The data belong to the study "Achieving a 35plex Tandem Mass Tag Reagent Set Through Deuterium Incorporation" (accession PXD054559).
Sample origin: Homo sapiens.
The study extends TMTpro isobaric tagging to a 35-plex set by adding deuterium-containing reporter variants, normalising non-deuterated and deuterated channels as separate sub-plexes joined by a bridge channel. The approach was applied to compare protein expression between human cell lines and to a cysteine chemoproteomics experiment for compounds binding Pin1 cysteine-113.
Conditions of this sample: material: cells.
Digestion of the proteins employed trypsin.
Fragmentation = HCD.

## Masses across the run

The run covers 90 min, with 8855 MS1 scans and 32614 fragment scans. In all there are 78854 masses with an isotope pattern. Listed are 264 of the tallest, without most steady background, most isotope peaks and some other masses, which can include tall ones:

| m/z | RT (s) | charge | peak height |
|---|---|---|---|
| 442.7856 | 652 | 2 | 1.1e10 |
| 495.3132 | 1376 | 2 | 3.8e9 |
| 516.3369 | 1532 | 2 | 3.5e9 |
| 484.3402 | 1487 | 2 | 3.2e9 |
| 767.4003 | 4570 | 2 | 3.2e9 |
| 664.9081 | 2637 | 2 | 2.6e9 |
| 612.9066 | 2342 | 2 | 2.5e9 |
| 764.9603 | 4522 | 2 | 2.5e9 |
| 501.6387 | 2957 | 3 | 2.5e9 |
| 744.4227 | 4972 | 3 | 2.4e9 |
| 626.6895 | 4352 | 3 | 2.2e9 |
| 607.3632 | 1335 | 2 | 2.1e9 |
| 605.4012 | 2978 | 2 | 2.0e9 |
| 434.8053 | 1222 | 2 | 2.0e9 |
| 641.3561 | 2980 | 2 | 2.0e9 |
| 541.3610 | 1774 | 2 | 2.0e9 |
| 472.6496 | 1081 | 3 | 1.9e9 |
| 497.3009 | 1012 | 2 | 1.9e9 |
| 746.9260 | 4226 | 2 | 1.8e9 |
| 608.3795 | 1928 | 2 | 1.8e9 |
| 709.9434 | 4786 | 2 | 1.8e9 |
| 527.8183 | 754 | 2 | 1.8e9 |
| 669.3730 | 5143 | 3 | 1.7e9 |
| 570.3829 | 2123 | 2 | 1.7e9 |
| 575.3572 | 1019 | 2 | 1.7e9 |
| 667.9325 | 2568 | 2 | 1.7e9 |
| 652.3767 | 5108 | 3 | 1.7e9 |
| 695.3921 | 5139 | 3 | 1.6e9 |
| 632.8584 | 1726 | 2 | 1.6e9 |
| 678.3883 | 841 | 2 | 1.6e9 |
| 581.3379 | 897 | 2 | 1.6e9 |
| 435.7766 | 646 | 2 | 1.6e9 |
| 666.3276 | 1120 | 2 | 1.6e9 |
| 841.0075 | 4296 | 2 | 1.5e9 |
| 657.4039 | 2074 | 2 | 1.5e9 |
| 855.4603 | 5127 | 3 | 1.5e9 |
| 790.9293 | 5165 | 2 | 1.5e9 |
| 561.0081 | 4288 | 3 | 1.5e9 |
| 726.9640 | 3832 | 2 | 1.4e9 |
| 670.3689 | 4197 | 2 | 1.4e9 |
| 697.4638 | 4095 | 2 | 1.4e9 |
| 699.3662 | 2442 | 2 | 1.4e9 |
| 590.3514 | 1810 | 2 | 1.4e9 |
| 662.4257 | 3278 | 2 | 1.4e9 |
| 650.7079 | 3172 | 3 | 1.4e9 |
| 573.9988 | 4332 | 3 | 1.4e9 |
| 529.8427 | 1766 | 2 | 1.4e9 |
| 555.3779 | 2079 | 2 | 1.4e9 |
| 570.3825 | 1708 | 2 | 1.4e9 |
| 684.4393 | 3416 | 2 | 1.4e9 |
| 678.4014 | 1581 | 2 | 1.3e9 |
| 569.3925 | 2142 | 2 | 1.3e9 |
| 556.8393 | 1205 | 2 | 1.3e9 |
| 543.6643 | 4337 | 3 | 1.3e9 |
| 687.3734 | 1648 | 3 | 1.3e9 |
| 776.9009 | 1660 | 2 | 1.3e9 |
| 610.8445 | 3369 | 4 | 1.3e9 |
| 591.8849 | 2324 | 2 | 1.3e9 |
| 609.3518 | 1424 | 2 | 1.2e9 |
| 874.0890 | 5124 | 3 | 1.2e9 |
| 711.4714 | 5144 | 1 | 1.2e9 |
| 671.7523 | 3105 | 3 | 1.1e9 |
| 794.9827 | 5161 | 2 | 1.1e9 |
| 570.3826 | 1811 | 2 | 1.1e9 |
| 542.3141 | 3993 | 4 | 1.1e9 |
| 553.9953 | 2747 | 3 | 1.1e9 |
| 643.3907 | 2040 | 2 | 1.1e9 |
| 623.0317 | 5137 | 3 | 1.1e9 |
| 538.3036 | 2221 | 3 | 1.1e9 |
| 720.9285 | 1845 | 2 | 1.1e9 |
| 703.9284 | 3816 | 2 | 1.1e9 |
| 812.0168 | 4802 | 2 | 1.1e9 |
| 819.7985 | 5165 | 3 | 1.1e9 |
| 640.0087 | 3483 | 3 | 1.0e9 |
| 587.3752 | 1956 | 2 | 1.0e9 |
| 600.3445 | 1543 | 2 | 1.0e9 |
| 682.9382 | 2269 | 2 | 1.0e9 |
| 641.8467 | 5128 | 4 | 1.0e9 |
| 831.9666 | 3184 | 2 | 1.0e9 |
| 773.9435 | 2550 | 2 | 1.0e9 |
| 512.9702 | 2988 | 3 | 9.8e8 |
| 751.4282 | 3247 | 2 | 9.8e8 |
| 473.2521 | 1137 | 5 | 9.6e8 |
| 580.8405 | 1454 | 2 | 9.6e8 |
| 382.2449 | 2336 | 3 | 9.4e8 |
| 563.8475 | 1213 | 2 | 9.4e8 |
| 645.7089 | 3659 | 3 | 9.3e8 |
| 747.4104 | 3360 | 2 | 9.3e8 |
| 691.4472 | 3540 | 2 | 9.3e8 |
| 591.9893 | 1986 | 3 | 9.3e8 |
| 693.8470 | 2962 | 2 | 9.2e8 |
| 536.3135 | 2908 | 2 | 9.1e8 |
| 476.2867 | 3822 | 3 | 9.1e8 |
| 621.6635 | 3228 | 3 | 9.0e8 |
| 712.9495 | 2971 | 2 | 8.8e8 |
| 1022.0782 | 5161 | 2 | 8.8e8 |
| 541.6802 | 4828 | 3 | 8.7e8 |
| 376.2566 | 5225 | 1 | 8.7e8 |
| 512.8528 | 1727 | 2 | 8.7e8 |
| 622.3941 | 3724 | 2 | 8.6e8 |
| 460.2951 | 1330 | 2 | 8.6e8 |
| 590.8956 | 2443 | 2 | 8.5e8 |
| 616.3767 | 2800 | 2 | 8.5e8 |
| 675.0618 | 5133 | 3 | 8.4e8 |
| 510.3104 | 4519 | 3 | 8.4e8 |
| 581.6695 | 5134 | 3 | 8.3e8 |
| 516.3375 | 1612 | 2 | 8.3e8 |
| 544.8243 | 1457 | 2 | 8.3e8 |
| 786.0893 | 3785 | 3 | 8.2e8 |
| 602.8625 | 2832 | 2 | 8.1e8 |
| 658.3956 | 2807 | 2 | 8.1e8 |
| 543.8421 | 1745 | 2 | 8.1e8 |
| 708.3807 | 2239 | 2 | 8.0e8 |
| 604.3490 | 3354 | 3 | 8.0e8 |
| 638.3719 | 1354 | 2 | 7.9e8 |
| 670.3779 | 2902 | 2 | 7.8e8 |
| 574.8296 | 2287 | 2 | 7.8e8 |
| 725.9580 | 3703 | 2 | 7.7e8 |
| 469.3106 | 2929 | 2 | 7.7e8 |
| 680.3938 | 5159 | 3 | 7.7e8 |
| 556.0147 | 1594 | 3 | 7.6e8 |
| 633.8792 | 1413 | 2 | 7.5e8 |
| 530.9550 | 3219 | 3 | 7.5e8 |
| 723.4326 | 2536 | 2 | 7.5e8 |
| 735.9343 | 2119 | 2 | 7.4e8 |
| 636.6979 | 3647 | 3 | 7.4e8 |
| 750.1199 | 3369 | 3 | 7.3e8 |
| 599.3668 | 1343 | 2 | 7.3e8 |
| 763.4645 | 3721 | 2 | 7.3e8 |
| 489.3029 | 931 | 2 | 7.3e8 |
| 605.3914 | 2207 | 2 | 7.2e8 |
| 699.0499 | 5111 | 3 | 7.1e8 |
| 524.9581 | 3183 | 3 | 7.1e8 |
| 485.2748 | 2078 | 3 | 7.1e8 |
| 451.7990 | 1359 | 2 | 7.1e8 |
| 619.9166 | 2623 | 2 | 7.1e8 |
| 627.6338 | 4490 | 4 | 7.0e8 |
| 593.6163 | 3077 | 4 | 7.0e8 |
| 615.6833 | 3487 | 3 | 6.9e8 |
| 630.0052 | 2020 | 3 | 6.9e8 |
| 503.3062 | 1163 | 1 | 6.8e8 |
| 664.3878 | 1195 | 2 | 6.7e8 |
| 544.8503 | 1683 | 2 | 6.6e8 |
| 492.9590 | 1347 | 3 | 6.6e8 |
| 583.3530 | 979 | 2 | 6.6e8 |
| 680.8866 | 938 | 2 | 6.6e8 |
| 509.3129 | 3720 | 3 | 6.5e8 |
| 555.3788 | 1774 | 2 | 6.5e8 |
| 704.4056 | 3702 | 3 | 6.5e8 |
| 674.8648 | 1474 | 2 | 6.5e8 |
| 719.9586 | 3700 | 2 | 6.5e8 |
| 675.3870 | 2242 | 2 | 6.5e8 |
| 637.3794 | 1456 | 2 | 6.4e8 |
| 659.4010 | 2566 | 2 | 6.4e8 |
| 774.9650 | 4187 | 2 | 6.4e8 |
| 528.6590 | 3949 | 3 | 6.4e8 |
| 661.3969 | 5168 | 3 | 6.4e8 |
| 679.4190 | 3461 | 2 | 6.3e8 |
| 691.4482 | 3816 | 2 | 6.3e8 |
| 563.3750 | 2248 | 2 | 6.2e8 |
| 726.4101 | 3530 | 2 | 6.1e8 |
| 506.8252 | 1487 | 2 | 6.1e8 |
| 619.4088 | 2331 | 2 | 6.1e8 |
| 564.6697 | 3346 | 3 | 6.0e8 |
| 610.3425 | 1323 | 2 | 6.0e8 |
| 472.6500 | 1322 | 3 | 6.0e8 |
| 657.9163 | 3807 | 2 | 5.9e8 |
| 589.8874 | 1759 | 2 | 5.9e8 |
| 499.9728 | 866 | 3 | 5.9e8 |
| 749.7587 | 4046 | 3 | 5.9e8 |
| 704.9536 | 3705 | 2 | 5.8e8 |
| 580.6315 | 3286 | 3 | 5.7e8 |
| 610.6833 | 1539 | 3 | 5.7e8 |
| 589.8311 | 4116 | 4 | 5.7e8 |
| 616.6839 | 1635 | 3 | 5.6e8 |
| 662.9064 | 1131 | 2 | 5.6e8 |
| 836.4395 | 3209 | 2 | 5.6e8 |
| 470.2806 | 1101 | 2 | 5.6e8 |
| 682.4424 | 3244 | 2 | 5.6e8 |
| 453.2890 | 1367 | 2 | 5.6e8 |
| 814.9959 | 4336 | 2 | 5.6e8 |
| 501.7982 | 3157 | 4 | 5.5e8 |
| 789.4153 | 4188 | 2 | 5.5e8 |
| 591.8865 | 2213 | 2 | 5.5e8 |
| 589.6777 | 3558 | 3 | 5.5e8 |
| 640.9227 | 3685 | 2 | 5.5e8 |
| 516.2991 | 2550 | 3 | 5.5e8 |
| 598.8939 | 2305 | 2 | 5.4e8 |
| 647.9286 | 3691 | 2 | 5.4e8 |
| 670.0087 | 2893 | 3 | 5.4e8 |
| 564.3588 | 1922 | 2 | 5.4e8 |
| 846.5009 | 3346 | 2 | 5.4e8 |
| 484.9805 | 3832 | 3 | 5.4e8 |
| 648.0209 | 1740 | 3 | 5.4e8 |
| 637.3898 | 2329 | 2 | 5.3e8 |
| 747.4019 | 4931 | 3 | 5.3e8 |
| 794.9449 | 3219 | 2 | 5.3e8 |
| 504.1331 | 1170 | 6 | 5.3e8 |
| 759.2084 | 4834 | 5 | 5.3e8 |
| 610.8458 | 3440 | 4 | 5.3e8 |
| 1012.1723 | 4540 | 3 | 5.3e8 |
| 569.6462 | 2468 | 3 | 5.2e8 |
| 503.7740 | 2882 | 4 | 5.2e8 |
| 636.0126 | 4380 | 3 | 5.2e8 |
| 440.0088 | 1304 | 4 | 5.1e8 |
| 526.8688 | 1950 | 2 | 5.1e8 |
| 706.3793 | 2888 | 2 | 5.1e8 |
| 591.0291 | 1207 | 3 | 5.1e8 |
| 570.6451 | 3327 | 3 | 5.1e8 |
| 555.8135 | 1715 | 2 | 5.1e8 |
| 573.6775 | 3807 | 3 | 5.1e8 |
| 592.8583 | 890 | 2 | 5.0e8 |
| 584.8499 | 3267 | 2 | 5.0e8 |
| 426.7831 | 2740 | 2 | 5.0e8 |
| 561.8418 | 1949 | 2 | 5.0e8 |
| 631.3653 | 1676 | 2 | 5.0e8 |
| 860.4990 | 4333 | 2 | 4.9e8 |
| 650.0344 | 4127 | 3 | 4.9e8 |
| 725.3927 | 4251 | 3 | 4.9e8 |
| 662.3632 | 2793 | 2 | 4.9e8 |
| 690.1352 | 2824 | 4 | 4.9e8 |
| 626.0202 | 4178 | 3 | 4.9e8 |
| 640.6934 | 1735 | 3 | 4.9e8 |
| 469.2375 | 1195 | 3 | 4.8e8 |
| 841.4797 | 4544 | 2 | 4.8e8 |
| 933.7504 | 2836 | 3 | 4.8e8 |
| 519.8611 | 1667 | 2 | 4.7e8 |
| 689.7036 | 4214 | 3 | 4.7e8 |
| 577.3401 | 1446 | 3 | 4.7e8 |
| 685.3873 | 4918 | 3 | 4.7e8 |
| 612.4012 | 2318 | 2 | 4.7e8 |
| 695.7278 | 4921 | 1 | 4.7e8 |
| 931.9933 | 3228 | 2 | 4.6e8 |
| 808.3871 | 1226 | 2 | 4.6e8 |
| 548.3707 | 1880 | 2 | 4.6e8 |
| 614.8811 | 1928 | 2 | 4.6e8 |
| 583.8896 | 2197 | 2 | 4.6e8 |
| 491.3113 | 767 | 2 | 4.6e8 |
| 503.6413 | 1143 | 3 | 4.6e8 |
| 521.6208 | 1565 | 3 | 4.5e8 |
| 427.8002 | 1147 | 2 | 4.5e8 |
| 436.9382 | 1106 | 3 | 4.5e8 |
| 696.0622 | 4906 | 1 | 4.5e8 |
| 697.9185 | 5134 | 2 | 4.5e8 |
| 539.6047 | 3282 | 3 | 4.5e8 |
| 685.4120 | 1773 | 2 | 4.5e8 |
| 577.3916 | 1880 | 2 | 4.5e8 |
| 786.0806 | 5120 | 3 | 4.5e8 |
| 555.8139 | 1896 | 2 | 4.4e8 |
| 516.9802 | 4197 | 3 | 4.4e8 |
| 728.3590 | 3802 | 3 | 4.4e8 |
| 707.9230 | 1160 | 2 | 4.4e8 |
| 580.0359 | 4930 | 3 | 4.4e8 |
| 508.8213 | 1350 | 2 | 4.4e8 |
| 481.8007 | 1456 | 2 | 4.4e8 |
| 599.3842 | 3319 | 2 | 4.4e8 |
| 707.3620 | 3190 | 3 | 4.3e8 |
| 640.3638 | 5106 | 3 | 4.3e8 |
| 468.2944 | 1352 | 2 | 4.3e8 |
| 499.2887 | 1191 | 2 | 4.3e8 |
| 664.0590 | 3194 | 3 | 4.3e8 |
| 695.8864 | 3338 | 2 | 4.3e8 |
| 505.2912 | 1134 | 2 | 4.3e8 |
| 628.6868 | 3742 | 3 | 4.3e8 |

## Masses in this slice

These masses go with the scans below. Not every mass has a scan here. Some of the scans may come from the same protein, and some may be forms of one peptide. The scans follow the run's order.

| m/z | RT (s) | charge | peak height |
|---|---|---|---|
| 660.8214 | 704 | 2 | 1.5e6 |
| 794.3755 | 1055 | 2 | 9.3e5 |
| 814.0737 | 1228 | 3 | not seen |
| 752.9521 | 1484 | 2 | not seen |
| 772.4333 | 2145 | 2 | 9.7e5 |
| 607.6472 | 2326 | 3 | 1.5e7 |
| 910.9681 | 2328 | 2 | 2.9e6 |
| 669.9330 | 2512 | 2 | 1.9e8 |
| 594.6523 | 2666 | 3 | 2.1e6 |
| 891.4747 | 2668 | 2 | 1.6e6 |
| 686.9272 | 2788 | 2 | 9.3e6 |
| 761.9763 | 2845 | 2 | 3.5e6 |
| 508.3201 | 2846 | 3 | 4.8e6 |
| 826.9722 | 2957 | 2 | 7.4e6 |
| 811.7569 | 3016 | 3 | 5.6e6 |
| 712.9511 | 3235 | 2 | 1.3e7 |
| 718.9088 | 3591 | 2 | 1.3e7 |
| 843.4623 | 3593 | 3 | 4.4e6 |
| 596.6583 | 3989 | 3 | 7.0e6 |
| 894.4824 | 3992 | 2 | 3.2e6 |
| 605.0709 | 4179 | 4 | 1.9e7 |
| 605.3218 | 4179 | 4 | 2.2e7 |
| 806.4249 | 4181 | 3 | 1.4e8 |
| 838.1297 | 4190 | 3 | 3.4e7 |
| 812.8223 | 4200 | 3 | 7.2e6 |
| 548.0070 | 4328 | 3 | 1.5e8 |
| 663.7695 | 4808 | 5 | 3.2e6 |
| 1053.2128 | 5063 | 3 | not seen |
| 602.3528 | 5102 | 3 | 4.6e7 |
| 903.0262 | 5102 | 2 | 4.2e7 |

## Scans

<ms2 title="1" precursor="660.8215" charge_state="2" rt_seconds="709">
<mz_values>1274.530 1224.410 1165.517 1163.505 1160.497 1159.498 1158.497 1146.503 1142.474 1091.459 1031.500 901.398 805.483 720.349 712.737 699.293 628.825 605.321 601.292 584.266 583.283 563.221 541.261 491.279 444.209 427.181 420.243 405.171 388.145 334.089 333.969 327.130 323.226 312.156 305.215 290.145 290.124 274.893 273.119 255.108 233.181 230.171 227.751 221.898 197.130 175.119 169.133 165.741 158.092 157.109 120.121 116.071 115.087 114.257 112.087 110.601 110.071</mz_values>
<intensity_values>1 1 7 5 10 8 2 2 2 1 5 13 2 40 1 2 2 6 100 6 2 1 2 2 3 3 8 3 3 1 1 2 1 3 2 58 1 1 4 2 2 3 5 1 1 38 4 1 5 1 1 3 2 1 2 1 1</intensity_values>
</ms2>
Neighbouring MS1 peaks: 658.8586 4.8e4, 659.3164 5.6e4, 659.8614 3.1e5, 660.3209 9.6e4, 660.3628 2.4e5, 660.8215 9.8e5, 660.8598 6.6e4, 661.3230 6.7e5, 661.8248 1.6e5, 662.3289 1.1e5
Top candidate: [TMTpro]-DANDPVDDR
ID confidence: 99%
Competing matches: nothing close
Labelled peaks:
y5: 601.292
y2: 290.145
b4: 720.349
y1: 175.119
y8: 901.398
b1: 420.243
y5-NH3: 584.266
b3: 605.321
y1-NH3: 158.092
b7: 1031.500
internal PV-CO: 169.133
y2-NH3: 273.119
y3-NH3: 388.145
internal DPVD: 427.181
y3: 405.171
internal DPV: 312.156
y5-H2O: 583.283
y6-NH3: 699.293
whole tag: 305.215
b2: 491.279
Imm-R-NH3: 112.087
internal NDP: 327.130
y1-H2O: 157.109
internal PV: 197.130

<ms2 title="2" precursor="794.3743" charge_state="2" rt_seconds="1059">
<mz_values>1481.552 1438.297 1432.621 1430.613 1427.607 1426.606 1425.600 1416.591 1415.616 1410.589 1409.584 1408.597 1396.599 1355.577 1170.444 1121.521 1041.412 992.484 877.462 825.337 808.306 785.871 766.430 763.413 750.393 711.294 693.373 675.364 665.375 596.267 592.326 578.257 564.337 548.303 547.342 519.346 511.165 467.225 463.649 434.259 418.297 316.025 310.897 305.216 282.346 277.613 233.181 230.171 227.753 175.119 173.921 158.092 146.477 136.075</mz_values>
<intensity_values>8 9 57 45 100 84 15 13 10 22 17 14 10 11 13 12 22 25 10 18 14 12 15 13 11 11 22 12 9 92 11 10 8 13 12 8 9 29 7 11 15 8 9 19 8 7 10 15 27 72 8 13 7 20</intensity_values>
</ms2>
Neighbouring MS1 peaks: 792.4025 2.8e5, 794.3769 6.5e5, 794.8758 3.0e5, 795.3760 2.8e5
Top candidate: [TMTpro]-LESENDEYER
ID confidence: 99%
Competing matches: nothing close
Labelled peaks:
y4: 596.267
y1: 175.119
y3: 467.225
b6: 992.484
y8: 1041.412
Imm-Y: 136.075
whole tag: 305.216
y6: 825.337
b1: 418.297
y6-NH3: 808.306
b4: 763.413
y1-NH3: 158.092
y9: 1170.444
b2: 547.342
b7: 1121.521
y5: 711.294
y4-H2O: 578.257
b5: 877.462
b9-NH3: 1396.599
a2: 519.346

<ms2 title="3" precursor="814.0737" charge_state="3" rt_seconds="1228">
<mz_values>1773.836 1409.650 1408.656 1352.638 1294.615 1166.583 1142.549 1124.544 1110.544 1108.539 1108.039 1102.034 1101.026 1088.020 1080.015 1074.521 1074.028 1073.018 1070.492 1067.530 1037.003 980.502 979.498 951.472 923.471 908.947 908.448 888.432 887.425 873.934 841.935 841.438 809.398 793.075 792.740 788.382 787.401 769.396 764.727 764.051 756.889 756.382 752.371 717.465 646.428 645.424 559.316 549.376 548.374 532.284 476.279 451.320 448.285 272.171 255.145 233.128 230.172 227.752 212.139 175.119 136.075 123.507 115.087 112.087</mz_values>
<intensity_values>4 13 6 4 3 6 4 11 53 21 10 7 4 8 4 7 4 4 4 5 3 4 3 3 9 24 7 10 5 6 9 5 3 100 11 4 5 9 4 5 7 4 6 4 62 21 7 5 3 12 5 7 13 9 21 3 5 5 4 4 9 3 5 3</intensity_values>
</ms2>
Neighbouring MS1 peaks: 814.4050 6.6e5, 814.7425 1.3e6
Top candidate: not identified

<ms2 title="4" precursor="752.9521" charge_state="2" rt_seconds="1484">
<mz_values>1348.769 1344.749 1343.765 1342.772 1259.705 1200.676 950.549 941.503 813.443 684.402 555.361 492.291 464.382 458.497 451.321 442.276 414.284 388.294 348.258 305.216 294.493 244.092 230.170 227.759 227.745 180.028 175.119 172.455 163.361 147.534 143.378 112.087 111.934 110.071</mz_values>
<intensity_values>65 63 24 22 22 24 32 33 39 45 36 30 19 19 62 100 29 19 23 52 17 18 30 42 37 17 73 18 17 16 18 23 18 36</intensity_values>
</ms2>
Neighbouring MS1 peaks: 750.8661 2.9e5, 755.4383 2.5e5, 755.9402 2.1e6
Top candidate: [TMTpro]-HLEEQLK[TMTpro]
ID confidence: 95%
Competing matches: nothing close
Labelled peaks:
b1: 442.276
y1: 451.321
whole tag: 305.216
b3: 684.402
b4: 813.443
b2: 555.361
Imm-H: 110.071
b5: 941.503
y5: 950.549
a1: 414.284

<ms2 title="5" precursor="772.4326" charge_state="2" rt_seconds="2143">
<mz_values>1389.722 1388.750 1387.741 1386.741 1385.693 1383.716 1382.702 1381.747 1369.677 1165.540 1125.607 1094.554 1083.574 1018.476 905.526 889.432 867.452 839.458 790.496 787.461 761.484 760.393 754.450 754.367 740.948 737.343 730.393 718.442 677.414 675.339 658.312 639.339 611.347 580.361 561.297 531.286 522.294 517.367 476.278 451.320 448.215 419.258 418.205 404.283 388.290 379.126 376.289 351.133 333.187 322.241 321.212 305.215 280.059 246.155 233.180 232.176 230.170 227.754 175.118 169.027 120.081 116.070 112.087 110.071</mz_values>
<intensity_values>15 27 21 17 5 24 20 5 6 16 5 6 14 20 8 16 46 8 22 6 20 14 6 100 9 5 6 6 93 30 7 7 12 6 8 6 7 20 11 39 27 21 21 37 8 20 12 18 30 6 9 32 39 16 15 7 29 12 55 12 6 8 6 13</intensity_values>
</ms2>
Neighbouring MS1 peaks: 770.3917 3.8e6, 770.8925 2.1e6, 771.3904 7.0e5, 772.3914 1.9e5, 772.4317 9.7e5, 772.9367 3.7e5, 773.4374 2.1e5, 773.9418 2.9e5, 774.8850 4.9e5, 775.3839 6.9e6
Top candidate: [TMTpro]-NGYDLPEK[TMTpro]
ID confidence: 99%
Competing matches: nothing close
Labelled peaks:
b4: 754.367
y3: 677.414
b5: 867.452
y1: 451.320
whole tag: 305.215
y4: 790.496
b1: 419.258
a3: 611.347
b2: 476.278
y5: 905.526
a5: 839.458
b3: 639.339
y2: 580.361
b4-NH3: 737.343
y7: 1125.607

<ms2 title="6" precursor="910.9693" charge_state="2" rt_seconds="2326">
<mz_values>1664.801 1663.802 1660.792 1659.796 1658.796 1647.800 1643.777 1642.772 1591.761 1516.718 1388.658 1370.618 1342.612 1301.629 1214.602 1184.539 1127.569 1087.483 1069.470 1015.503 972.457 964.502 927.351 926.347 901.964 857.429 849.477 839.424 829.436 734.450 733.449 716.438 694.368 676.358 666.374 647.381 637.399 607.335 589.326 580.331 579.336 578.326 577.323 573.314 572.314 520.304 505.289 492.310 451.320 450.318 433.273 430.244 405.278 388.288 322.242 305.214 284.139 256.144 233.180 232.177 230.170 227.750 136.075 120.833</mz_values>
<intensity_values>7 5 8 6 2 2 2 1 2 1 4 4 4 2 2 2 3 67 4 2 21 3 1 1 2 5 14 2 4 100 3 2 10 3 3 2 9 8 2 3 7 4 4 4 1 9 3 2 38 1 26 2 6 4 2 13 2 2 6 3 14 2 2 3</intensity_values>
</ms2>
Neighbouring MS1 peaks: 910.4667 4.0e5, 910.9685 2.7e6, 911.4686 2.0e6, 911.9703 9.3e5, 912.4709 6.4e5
Top candidate: [TMTpro]-QSSSYDDPWK[TMTpro]
ID confidence: 99%
Competing matches: nothing close
Labelled peaks:
y3: 734.450
b7: 1087.483
y1: 451.320
b1: 433.273
b6: 972.457
y4: 849.477
whole tag: 305.214
b4: 694.368
b2: 520.304
y2: 637.399
b3: 607.335
a3: 579.336
a1: 405.278
b5: 857.429
b7-H2O: 1069.470
y9: 1388.658
b9: 1370.618
a5: 829.436
a9: 1342.612
y5: 964.502
b4-H2O: 676.358
y6: 1127.569
a4: 666.374
y7: 1214.602
b8: 1184.539
a2: 492.310
y3-H2O: 716.438
internal PW-CO: 256.144
internal PW: 284.139
b3-H2O: 589.326
precursor-H2O^2: 901.964
Imm-Y: 136.075
y8: 1301.629
b5-H2O: 839.424

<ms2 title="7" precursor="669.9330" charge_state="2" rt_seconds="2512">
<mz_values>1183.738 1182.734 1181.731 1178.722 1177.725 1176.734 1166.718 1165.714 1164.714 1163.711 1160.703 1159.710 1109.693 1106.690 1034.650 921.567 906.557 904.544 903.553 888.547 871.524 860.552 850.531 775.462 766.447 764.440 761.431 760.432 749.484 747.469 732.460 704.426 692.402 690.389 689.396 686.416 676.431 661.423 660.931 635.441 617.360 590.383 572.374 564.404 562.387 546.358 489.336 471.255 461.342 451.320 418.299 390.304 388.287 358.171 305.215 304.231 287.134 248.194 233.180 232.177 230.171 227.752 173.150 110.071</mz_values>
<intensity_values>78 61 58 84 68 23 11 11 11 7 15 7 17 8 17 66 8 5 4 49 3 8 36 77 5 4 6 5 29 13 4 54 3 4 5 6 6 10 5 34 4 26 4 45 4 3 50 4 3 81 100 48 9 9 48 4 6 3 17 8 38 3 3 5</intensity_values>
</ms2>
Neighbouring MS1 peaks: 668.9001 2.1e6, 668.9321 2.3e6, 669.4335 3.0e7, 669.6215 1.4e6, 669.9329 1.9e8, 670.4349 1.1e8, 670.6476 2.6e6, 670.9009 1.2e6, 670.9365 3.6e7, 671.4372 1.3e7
Top candidate: [TMTpro]-IATNALK[TMTpro]
ID confidence: 99%
Competing matches: nothing close
Labelled peaks:
b1: 418.299
y1: 451.320
b5: 775.462
y6: 921.567
b4: 704.426
b2: 489.336
b6: 888.547
a1: 390.304
whole tag: 305.215
y2: 564.404
y5: 850.531
y3: 635.441
y4: 749.484
b3: 590.383
a5: 747.469
precursor-NH3^2: 661.423
internal ATNA: 358.171
a6: 860.552
a4: 676.431
internal ATN: 287.134
b4-H2O: 686.416
y6-NH3: 904.544
precursor-H2O^2: 660.931
y6-H2O: 903.553
y4-NH3: 732.460
b3-H2O: 572.374
a3: 562.387
b6-NH3: 871.524
a2: 461.342

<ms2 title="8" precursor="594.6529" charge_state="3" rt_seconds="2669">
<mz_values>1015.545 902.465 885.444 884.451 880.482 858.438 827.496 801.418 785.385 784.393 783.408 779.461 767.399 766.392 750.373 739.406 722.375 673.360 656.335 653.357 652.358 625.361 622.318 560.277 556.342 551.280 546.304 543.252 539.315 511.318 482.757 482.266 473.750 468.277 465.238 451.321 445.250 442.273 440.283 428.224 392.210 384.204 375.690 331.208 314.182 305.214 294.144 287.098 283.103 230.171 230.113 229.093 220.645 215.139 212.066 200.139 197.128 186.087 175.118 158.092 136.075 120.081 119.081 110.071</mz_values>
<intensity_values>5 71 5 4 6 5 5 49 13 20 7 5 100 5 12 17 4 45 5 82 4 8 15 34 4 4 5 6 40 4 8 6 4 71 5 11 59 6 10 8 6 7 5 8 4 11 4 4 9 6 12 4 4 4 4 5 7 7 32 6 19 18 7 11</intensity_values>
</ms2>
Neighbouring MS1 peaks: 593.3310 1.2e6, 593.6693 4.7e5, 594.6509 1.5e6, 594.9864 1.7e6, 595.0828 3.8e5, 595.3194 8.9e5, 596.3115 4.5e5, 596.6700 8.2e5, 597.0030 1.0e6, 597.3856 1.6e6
Top candidate: [TMTpro]-YANNLTQLDNGVR
ID confidence: 99%
Competing matches: nothing close
Labelled peaks:
b4: 767.399
b3: 653.357
b1: 468.277
y8: 902.465
y4: 445.250
y7: 801.418
y6: 673.360
b2: 539.315
y5: 560.277
y1: 175.118
y7-NH3: 784.393
Imm-Y: 136.075
a4: 739.406
y11^2: 622.318
b4-NH3: 750.373
internal TQ: 230.113
whole tag: 305.214
a1: 440.283
a3: 625.361
y4-NH3: 428.224
y3: 331.208
internal LT-H2O: 197.128
internal AN: 186.087
y7-H2O: 783.408
b5: 880.482
y5-NH3: 543.252
y1-NH3: 158.092
y7-H2O^2: 392.210
y8-NH3: 885.444
y6-NH3: 656.335
y9: 1015.545
y8-H2O: 884.451
internal NN: 229.093
y3-NH3: 314.182
internal LT: 215.139
a2: 511.318
internal DNG: 287.098

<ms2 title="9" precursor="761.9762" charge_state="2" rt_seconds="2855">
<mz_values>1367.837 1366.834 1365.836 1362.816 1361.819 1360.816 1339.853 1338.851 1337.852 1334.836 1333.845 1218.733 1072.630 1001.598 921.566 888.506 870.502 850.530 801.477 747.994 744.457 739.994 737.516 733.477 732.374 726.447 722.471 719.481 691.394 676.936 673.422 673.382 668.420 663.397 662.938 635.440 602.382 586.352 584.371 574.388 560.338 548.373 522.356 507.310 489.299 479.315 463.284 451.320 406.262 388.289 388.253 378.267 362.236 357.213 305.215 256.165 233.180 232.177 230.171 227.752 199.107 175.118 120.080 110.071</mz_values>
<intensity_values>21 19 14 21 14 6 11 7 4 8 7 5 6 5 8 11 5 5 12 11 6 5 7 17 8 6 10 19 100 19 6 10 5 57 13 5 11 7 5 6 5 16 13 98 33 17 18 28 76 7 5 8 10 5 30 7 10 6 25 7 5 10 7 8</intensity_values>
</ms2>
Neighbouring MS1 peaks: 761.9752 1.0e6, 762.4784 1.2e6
Top candidate: [TMTpro]-PSLAQSIAK[TMTpro]
ID confidence: 99%
Competing matches: nothing close
Labelled peaks:
b2: 489.299
whole tag: 305.215
y1: 451.320
y2: 522.356
b5: 801.477
b3: 602.382
b6: 888.506
y4: 722.471
y6: 921.566
a3: 574.388
b4: 673.422
b8: 1072.630
b3-H2O: 584.371
b6-H2O: 870.502
y3: 635.440
y5: 850.530
b7: 1001.598

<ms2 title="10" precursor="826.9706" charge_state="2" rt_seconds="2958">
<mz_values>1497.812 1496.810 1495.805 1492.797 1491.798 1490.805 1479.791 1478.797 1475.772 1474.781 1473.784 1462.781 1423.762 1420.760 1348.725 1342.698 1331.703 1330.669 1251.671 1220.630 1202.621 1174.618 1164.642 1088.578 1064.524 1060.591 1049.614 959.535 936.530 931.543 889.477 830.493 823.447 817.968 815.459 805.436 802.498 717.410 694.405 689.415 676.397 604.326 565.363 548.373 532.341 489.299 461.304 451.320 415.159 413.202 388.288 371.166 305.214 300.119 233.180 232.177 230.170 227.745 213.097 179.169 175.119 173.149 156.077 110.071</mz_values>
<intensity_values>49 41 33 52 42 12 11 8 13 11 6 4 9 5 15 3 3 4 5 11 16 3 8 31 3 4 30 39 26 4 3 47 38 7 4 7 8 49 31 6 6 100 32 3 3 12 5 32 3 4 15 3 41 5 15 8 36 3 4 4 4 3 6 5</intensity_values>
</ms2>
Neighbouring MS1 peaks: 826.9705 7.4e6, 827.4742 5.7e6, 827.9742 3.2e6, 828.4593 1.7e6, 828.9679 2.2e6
Top candidate: [TMTpro]-PSDLLEENK[TMTpro]
ID confidence: 99%
Competing matches: nothing close
Labelled peaks:
b3: 604.326
b4: 717.410
b5: 830.493
whole tag: 305.214
b6: 959.535
y4: 823.447
y1: 451.320
y2: 565.363
y3: 694.405
b7: 1088.578
y6: 1049.614
y5: 936.530
b8: 1202.621
b2: 489.299
y7: 1164.642
a5: 802.498
y4-H2O: 805.436
precursor-H2O^2: 817.968
y3-H2O: 676.397
a4: 689.415
y8: 1251.671
a2: 461.304
a6: 931.543
a8: 1174.618

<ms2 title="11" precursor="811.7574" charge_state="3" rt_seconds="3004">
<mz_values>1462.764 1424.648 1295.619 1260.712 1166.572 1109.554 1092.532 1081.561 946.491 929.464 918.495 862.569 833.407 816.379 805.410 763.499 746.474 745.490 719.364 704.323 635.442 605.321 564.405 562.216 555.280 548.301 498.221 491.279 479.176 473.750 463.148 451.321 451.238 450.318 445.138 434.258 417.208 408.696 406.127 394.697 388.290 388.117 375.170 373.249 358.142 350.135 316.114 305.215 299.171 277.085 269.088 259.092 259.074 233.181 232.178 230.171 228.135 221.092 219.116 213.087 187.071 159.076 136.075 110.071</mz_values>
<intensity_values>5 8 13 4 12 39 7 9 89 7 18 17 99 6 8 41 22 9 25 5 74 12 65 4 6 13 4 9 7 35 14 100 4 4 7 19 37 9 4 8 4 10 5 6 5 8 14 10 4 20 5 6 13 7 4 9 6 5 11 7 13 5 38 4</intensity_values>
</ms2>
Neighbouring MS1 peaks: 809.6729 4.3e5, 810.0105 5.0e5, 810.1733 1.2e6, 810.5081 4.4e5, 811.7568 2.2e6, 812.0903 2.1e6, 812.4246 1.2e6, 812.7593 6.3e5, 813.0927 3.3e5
Top candidate: [TMTpro]-EGGGNNLYGEEM[Oxidation]VQALK[TMTpro]
ID confidence: 99%
Competing matches: nothing close
Labelled peaks:
y1: 451.321
b6: 833.407
b7: 946.491
y3: 635.442
y2: 564.405
y4: 763.499
b8: 1109.554
Imm-Y: 136.075
b5: 719.364
y4-NH3: 746.474
internal EM[Oxidation]: 277.085
b1: 434.258
a7: 918.495
y5: 862.569
internal GEE: 316.114
internal GEEM[Oxidation]: 463.148
internal EM[Oxidation]-H2O: 259.074
b10: 1295.619
b3: 548.301
internal GE: 187.071
b9: 1166.572
b4: 605.321
internal EEM[Oxidation]-H2O: 388.117
whole tag: 305.215
a8: 1081.561
y4-H2O: 745.490
b2: 491.279
internal YGE: 350.135
a6: 805.410
b8-NH3: 1092.532
b7-NH3: 929.464
internal YGEE: 479.176
internal EE: 259.092
internal NL: 228.135
b6-NH3: 816.379
internal M[Oxidation]VQ: 375.170
internal GE-CO: 159.076
internal YG: 221.092
internal EEM[Oxidation]: 406.127
internal VQA: 299.171
y9-CH4SO: 1260.712

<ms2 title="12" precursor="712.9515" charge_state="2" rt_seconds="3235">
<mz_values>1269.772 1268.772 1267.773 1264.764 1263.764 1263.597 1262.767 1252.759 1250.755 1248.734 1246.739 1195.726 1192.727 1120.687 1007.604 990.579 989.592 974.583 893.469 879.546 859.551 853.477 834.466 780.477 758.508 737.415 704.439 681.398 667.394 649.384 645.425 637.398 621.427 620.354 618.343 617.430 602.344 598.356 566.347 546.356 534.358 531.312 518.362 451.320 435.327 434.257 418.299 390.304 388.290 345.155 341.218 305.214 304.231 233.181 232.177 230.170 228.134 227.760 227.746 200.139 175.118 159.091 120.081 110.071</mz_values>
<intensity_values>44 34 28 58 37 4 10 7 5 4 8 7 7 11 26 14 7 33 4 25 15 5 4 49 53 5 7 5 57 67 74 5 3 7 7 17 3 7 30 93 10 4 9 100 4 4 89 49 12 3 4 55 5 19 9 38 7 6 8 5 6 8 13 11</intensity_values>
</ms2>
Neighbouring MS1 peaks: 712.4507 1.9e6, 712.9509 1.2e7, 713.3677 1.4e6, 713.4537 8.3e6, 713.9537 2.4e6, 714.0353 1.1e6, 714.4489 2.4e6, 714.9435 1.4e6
Top candidate: [TMTpro]-IQVLTDK[TMTpro]
ID confidence: 65%
Competing matches: [TMTpro]-LQVLTDK[TMTpro], 35%
Labelled peaks for the leading candidate:
y1: 451.320
b2: 546.356
b1: 418.299
b3: 645.425
y3-H2O: 649.384
y3: 667.394
whole tag: 305.214
b4: 758.508
y4: 780.477
a1: 390.304
b6: 974.583
y2: 566.347
y6: 1007.604
y5: 879.546
a3: 617.430
b5: 859.551
y6-NH3: 990.579
a2: 518.362
internal QV: 228.134
precursor-NH3^2: 704.439
y6-H2O: 989.592
internal QV-CO: 200.139
internal QVL: 341.218

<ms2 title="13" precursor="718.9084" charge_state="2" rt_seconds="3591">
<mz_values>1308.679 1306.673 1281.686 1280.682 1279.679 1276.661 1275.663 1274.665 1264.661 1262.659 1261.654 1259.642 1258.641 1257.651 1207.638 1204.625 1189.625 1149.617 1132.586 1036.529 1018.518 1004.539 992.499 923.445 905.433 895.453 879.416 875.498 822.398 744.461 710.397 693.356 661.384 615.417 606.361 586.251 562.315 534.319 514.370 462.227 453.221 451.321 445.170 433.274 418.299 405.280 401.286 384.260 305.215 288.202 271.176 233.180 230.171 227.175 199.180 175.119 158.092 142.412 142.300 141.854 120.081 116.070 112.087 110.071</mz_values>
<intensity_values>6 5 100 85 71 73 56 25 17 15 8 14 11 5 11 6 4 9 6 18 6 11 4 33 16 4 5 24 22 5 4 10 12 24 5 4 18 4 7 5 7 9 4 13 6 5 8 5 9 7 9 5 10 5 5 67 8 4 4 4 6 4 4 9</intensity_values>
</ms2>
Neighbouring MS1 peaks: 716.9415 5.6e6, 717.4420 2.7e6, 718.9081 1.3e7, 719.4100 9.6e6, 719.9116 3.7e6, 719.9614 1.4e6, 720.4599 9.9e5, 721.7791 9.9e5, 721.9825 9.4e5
Top candidate: [TMTpro]-QEMETILLR
ID confidence: 99%
Competing matches: nothing close
Labelled peaks:
y1: 175.119
b5: 923.445
y7: 875.498
y5: 615.417
b4: 822.398
b6: 1036.529
b2: 562.315
b5-H2O: 905.433
b1: 433.274
y8: 1004.539
b3: 693.356
whole tag: 305.215
y2-NH3: 271.176
b7: 1149.617
y1-NH3: 158.092
y3: 401.286
y2: 288.202
y4: 514.370
b7-NH3: 1132.586
b6-H2O: 1018.518
y3-NH3: 384.260
y6: 744.461
a1: 405.280
Imm-R-NH3: 112.087
a5: 895.453
a2: 534.319
precursor-NH3^2: 710.397

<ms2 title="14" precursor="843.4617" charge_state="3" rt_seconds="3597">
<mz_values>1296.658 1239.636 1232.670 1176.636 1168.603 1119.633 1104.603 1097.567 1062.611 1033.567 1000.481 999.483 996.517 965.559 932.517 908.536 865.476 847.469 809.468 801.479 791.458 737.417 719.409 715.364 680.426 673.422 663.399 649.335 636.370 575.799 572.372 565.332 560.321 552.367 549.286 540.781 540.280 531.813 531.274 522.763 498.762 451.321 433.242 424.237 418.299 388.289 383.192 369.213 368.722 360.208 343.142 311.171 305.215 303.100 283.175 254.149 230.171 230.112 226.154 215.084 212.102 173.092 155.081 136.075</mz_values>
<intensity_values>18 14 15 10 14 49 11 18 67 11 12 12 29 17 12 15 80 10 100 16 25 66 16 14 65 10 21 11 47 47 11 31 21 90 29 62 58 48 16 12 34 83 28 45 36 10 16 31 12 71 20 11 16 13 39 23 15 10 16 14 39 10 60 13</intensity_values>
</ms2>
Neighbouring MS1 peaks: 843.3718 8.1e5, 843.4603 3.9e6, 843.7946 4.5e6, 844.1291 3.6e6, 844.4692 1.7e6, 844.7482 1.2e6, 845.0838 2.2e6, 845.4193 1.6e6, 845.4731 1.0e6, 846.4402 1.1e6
Top candidate: [TMTpro]-LM[Oxidation]ATQMTAAGLGPGVEQTK[TMTpro]
ID confidence: 99%
Competing matches: nothing close
Labelled peaks:
y4: 809.468
y2: 552.367
y1: 451.321
b5: 865.476
y7: 1062.611
b4: 737.417
y3: 680.426
internal GP: 155.081
y8: 1119.633
y7^2: 531.813
b3: 636.370
internal GPG: 212.102
b1: 418.299
b2: 565.332
b6: 996.517
y4-H2O: 791.458
internal PGV: 254.149
y8^2: 560.321
y3-NH3: 663.399
b10: 1296.658
b7: 1097.567
y6: 965.559
b5-CH4SO: 801.479
b4-H2O: 719.409
whole tag: 305.215
internal PGVE: 383.192
b10-CH4SO: 1232.670
y5: 908.536
b8: 1168.603
b9: 1239.636
b6-CH4SO: 932.517
b7-CH4SO: 1033.567
internal GPGV: 311.171
b8-CH4SO: 1104.603
b3-CH4SO: 572.372
b5-H2O: 847.469
b4-CH4SO: 673.422
internal TQ: 230.112
internal AT: 173.092

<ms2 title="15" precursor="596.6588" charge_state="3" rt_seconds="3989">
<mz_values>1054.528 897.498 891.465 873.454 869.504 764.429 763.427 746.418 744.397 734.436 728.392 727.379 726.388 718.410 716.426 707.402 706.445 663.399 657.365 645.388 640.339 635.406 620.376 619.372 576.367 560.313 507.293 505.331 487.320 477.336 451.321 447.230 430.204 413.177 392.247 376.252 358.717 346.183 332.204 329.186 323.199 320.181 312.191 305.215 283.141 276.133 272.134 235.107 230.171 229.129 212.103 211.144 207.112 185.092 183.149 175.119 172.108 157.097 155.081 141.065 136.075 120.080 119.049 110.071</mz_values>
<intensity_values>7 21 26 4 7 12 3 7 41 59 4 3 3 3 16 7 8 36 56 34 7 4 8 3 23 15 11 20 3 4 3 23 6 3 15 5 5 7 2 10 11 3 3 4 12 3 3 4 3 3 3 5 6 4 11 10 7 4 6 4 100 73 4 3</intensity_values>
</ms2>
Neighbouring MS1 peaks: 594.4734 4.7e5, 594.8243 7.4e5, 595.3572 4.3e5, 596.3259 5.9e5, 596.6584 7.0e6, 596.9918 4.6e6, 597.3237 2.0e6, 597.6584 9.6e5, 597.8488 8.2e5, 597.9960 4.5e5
Top candidate: [TMTpro]-SIASAYFSPLTGNR
ID confidence: 99%
Competing matches: nothing close
Labelled peaks:
Imm-Y: 136.075
Imm-F: 120.080
b5: 734.436
y6: 657.365
y7: 744.397
b4: 663.399
b4-H2O: 645.388
y8: 891.465
b3: 576.367
y4: 447.230
b6: 897.498
b2: 505.331
b5-H2O: 716.426
b1: 392.247
y5: 560.313
internal PL-CO: 183.149
y1: 175.119
y6^2: 329.186
a5: 706.445
a6: 869.504
y3: 346.183
y6-NH3: 640.339
y9: 1054.528
internal AY-CO: 207.112
y4-NH3: 430.204
internal PL: 211.144
y8-H2O: 873.454
whole tag: 305.215
internal AY: 235.107
internal SP-CO: 157.097
a2: 477.336
a4: 635.406
internal SP: 185.092
y7-NH3: 727.379
y6-H2O^2: 320.181
y2-NH3: 272.134
y7-H2O: 726.388
b2-H2O: 487.320
internal PLT: 312.191

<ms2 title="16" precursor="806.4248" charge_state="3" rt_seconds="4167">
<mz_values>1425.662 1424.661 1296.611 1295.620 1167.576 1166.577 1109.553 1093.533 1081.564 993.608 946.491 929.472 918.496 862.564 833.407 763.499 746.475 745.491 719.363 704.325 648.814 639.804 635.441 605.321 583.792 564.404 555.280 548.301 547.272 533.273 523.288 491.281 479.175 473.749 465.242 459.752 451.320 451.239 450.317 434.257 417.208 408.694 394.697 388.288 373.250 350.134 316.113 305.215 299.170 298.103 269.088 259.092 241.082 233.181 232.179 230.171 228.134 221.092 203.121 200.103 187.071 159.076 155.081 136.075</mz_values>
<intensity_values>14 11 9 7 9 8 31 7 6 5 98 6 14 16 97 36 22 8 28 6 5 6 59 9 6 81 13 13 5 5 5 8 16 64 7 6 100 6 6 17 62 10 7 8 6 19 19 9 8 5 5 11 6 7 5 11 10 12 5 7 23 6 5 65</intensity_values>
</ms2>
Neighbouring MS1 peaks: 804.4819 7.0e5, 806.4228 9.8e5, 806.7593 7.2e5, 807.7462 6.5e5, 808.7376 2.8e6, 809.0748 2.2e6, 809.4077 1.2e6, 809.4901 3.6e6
Against scan 11, this peptide measures about 16.00 Da lighter. Shared peaks include that scan's b8, b9, b10, y1, y2, y3, y4 and y5.
Top candidate: [TMTpro]-EGGGNNLYGEEMVQALK[TMTpro]
ID confidence: 99%
Competing matches: nothing close
Labelled peaks:
y1: 451.320
b7: 946.491
b6: 833.407
y2: 564.404
Imm-Y: 136.075
y3: 635.441
y4: 763.499
b8: 1109.553
b5: 719.363
internal GE: 187.071
y4-NH3: 746.475
internal GEE: 316.113
internal YGE: 350.134
b1: 434.257
y5: 862.564
internal YGEE: 479.175
a7: 918.496
b11+i: 1425.662
b3: 548.301
internal YG: 221.092
internal EE: 259.092
b11: 1424.661
internal NL: 228.134
whole tag: 305.215
b4: 605.321
b9+i: 1167.576
b9: 1166.577
b2: 491.281
y4-H2O: 745.491
internal VQA: 299.170
b10: 1295.620
internal QA: 200.103
a8: 1081.564
b7-NH3: 929.472
internal GE-CO: 159.076
internal EE-H2O: 241.082
y6: 993.608
internal GEE-H2O: 298.103

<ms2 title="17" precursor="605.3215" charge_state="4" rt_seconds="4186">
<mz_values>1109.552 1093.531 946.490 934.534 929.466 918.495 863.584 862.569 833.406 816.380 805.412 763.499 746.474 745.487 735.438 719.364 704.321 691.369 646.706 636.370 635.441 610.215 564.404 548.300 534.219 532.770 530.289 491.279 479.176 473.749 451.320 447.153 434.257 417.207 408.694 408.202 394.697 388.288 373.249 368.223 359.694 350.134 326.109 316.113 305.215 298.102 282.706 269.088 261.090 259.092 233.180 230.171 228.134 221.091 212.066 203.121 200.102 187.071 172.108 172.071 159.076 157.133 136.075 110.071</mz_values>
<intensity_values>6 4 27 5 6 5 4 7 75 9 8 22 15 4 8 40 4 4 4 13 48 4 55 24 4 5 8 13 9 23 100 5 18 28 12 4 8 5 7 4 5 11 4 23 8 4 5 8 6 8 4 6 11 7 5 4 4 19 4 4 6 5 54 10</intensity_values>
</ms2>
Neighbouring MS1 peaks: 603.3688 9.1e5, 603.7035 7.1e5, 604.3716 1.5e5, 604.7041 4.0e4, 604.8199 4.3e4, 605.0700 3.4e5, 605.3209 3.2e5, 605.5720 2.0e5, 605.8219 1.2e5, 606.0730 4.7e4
Top candidate: [TMTpro]-EGGGNNLYGEEMVQALK[TMTpro] at M+1
ID confidence: 99%
Competing matches: nothing close
Labelled peaks:
y1: 451.320
b6: 833.406
y2: 564.404
Imm-Y: 136.075
y3: 635.441
b5: 719.364
b7: 946.490
b3: 548.300
internal GEE: 316.113
y4: 763.499
internal GE: 187.071
b1: 434.257
y4-NH3: 746.474
b2: 491.279
internal YGE: 350.134
internal NL: 228.134
b6-NH3: 816.380
internal YGEE: 479.176
internal EE: 259.092
whole tag: 305.215
b3-H2O: 530.289
a6: 805.412
internal YG: 221.091
y5: 862.569
b7-NH3: 929.466
b8: 1109.552
internal GE-CO: 159.076
internal EM: 261.090
internal GEEM: 447.153
a7: 918.495
y2^2: 282.706
internal GN: 172.071
internal QA: 200.102
y4-H2O: 745.487
a5: 691.369
internal QA-CO: 172.108
internal GEE-H2O: 298.102

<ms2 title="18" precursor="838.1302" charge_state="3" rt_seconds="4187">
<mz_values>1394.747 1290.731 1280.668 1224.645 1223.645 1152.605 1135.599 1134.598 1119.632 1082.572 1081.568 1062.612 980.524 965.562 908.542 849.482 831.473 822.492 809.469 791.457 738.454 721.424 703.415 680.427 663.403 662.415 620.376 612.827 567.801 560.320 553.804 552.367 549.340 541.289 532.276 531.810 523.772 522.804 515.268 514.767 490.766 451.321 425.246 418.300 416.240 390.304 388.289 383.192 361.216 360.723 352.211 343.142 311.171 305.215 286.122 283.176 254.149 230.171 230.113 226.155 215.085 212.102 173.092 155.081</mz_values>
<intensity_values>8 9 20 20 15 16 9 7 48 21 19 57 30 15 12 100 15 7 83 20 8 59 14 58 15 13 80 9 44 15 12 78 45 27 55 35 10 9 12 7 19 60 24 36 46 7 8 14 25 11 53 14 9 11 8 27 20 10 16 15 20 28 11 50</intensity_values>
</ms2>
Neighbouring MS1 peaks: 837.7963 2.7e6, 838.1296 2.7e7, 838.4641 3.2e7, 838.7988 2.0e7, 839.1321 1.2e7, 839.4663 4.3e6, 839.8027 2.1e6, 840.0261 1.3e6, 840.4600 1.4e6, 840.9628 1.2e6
Compared with scan 14, this peptide measures about 15.99 Da lighter. The peaks in common include that scan's y3, y4, y5, y6, y7, y7^2, y8 and y8^2. Moved by the same mass: that scan's b2 to 549.340, b3 to 620.376, b4 to 721.424, b5 to 849.482, b6 to 980.524.
Top candidate: [TMTpro]-LMATQMTAAGLGPGVEQTK[TMTpro]
ID confidence: 99%
Competing matches: nothing close
Labelled peaks:
b5: 849.482
y4: 809.469
b3: 620.376
y2: 552.367
y1: 451.321
b4: 721.424
y3: 680.427
y7: 1062.612
internal GP: 155.081
y8: 1119.632
b2: 549.340
b1: 418.300
y7^2: 531.810
b6: 980.524
internal GPG: 212.102
b7+i: 1082.572
b9+i: 1224.645
internal PGV: 254.149
b10: 1280.668
y4-H2O: 791.457
b7: 1081.568
internal TQ: 230.113
b8: 1152.605
y6: 965.562
y8^2: 560.320
b9: 1223.645
b5-H2O: 831.473
y3-NH3: 663.403
internal PGVE: 383.192
b4-H2O: 703.415
y3-H2O: 662.415
y5: 908.542
internal AT: 173.092
whole tag: 305.215
internal GPGV: 311.171
y7-H2O^2: 522.804
b8-H2O+i: 1135.599
b8-H2O: 1134.598
a1: 390.304

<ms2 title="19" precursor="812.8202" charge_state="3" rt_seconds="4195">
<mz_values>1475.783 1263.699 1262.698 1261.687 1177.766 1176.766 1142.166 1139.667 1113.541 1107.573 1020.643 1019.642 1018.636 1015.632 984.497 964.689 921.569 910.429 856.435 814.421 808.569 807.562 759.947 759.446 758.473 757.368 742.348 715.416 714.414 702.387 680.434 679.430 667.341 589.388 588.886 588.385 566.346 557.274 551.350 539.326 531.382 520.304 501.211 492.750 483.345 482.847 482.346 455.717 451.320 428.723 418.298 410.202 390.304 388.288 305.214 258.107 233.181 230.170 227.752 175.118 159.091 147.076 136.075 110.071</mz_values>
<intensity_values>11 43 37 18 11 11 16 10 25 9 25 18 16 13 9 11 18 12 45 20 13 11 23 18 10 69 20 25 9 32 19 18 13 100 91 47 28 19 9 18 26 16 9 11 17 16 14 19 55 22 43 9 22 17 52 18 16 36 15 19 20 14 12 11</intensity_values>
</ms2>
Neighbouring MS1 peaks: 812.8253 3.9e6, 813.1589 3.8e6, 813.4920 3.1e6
Top candidate: [TMTpro]-IIK[TMTpro]PDPEDLQLDK[TMTpro]
ID confidence: 99%
Competing matches: nothing close
Labelled peaks:
y1: 451.320
whole tag: 305.214
b5^2: 588.385
b1: 418.298
y2: 566.346
b2: 531.382
a1: 390.304
y3: 679.430
y8: 1261.687
b3^2+2i: 483.345
b3^2+i: 482.847
b3^2: 482.346

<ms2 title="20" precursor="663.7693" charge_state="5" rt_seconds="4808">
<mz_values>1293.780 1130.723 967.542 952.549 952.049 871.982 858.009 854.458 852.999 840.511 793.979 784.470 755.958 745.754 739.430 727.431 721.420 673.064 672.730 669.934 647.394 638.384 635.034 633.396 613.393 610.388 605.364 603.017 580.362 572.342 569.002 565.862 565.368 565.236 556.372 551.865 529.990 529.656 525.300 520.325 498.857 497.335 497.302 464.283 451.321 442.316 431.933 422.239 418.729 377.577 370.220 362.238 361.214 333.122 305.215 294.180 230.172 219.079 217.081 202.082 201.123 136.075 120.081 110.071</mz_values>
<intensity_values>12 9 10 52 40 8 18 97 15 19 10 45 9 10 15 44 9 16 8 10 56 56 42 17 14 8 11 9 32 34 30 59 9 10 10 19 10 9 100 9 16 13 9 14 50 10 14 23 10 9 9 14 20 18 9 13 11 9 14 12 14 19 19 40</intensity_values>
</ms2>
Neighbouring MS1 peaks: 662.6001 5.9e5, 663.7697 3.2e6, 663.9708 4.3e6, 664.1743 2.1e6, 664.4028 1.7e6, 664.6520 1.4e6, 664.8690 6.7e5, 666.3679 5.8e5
Top candidate: [TMTpro]-GYLTDLNSMIPTHGGDINDIK[TMTpro]K[TMTpro]
ID confidence: 99%
Competing matches: nothing close
Labelled peaks:
b2: 525.300
b5: 854.458
b3: 638.384
y12^2+i: 952.549
y1: 451.321
y9^2: 784.470
y12^3: 635.034
Imm-H: 110.071
y12^2: 952.049
y10^3: 569.002
Imm-Y: 136.075
internal NSM: 333.122
y3^2: 498.857
y13^3+i: 673.064
y10^2: 852.999
b4: 739.430
y5^2: 613.393
b1: 362.238
internal TD: 217.081
internal NS: 202.082
y6^2: 669.934
internal PTHGGD: 565.236
y4^2: 556.372
y2^2: 442.316
b6: 967.542
y8^2: 755.958
whole tag: 305.215
a2: 497.302
b4-H2O: 721.420
internal SM: 219.079
y13^3: 672.730
a3: 610.388

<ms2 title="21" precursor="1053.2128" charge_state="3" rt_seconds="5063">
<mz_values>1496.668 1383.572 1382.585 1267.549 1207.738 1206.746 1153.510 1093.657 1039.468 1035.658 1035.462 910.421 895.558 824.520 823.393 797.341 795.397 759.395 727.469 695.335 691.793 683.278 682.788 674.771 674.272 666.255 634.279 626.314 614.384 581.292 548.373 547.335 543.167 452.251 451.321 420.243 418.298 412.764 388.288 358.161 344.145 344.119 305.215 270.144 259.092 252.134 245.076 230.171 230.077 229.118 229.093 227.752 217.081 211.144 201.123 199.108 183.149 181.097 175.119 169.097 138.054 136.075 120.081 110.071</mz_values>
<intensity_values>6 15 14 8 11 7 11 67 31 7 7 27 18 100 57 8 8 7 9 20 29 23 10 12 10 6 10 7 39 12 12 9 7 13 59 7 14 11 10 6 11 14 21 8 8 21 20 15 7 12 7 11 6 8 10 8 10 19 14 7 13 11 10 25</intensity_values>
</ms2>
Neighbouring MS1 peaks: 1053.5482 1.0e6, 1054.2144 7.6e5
Top candidate: [TMTpro]-M[Oxidation]ENQSENNDIDEVIIPTAPLYK[TMTpro]
ID confidence: 99%
Competing matches: nothing close
Labelled peaks:
y4: 824.520
y7: 1093.657
y1: 451.321
b4: 823.393
y2: 614.384
b6: 1039.468
b5: 910.421
internal PTA-H2O: 252.134
whole tag: 305.215
internal DE: 245.076
b3: 695.335
internal PT-H2O: 181.097
y5: 895.558
internal NND: 344.119
b9: 1382.585
b1: 452.251
b2: 581.292
internal DI: 229.118
y4^2: 412.764
b7: 1153.510
internal DID: 344.145
Imm-Y: 136.075
internal DI-CO: 201.123
internal IP-CO: 183.149
y7^2: 547.335
y3: 727.469
a4: 795.397
internal PTA: 270.144
internal IP: 211.144
b8: 1267.549
internal PT: 199.108
y8: 1206.746
internal NN: 229.093
internal AP: 169.097
internal ND: 230.077
b4-CH4SO: 759.395
internal SE: 217.081
internal IDE: 358.161

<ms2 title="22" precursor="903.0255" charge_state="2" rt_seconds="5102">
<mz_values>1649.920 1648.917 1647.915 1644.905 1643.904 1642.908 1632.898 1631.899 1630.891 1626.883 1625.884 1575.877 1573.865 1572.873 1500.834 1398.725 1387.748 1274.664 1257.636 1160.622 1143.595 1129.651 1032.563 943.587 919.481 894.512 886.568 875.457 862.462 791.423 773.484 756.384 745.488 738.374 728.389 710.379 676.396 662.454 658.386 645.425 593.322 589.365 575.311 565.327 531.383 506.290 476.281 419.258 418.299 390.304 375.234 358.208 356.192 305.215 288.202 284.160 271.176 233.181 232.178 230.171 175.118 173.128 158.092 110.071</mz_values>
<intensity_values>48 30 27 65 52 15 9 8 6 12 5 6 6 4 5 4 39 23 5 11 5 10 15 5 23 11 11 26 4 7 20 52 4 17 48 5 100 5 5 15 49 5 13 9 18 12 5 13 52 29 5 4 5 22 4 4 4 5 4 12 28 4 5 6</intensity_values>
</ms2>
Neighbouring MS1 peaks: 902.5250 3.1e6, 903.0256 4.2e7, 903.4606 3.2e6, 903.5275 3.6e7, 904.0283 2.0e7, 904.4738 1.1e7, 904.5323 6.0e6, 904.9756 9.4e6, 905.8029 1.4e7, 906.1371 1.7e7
Top candidate: [TMTpro]-ILNQLGADSLTSLR
ID confidence: 99%
Competing matches: nothing close
Labelled peaks:
y6: 676.396
b1: 418.299
y13: 1387.748
a1: 390.304
y1: 175.118
y12: 1274.664
y9: 919.481
whole tag: 305.215
b4: 773.484
b2: 531.383
y10: 1032.563
b3: 645.425
b5: 886.568
y11: 1160.622
precursor-NH3^2: 894.512
b8: 1129.651
y7: 791.423
b6: 943.587
y3: 375.234
y6-H2O: 658.386
y4: 476.281
y11-NH3: 1143.595
y5: 589.365
y12-NH3: 1257.636
y1-NH3: 158.092
internal LNQ: 356.192
a4: 745.488
y2: 288.202
y3-NH3: 358.208
y2-NH3: 271.176
y8: 862.462

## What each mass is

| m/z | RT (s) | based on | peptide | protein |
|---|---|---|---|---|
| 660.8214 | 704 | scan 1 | [TMTpro]-DANDPVDDR | PRPF6 |
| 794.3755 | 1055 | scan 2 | [TMTpro]-LESENDEYER | PRPF6 |
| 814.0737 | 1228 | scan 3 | no label | - |
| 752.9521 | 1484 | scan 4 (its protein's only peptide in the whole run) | [TMTpro]-HLEEQLK[TMTpro] | SMC5 (rests on one peptide) |
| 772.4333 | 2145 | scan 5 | [TMTpro]-NGYDLPEK[TMTpro] | REPS1 |
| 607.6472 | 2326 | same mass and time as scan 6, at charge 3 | [TMTpro]-QSSSYDDPWK[TMTpro] | REPS1 |
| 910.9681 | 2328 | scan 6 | [TMTpro]-QSSSYDDPWK[TMTpro] | REPS1 |
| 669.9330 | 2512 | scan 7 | [TMTpro]-IATNALK[TMTpro] | PDE12 |
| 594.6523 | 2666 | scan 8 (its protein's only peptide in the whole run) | [TMTpro]-YANNLTQLDNGVR | USP13 (rests on one peptide) |
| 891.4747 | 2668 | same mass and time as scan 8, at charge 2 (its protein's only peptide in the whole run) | [TMTpro]-YANNLTQLDNGVR | USP13 (rests on one peptide) |
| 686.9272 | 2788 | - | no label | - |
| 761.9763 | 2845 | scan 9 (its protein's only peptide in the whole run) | [TMTpro]-PSLAQSIAK[TMTpro] | TOP3B (rests on one peptide) |
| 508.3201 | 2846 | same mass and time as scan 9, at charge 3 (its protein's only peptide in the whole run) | [TMTpro]-PSLAQSIAK[TMTpro] | TOP3B (rests on one peptide) |
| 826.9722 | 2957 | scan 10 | [TMTpro]-PSDLLEENK[TMTpro] | REPS1 |
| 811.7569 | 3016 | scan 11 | [TMTpro]-EGGGNNLYGEEM[Oxidation]VQALK[TMTpro] | GSS |
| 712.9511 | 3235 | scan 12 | [TMTpro]-IQVLTDK[TMTpro] (I or L uncertain) | LUC7L3 (or a close relative) |
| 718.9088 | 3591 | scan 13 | [TMTpro]-QEMETILLR | PIBF1 |
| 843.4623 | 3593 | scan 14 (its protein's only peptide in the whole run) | [TMTpro]-LM[Oxidation]ATQMTAAGLGPGVEQTK[TMTpro] | SYMPK (rests on one peptide) |
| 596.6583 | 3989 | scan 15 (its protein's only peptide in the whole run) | [TMTpro]-SIASAYFSPLTGNR | WDR76 (rests on one peptide) |
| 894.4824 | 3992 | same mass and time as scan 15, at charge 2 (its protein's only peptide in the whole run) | [TMTpro]-SIASAYFSPLTGNR | WDR76 (rests on one peptide) |
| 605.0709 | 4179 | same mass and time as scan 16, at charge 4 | [TMTpro]-EGGGNNLYGEEMVQALK[TMTpro] | GSS |
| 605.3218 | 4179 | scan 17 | [TMTpro]-EGGGNNLYGEEMVQALK[TMTpro] at M+1 | GSS |
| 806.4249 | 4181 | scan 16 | [TMTpro]-EGGGNNLYGEEMVQALK[TMTpro] | GSS |
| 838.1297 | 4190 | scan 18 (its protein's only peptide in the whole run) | [TMTpro]-LMATQMTAAGLGPGVEQTK[TMTpro] | SYMPK (rests on one peptide) |
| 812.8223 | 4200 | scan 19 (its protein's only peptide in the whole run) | [TMTpro]-IIK[TMTpro]PDPEDLQLDK[TMTpro] | DDX59 (rests on one peptide) |
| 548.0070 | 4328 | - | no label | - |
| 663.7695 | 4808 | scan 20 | [TMTpro]-GYLTDLNSMIPTHGGDINDIK[TMTpro]K[TMTpro] | PRPF6 |
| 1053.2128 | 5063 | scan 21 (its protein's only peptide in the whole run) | [TMTpro]-M[Oxidation]ENQSENNDIDEVIIPTAPLYK[TMTpro] | TSG101 (rests on one peptide) |
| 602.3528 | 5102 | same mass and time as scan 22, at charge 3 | [TMTpro]-ILNQLGADSLTSLR | BTF3 |
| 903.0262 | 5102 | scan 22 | [TMTpro]-ILNQLGADSLTSLR | BTF3 |

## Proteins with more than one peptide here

- Scans 1, 2 and 20: 3 peptides of Pre-mRNA-processing factor 6 (PRPF6, O94906). These scans cover residues 39-47, 272-293 and 651-660 of its 941 residues.
- Scans 5, 6 and 10: 3 peptides of RalBP1-associated Eps domain-containing protein 1 (REPS1, Q96D71). These scans cover residues 271-280, 355-362 and 488-496 of its 796 residues.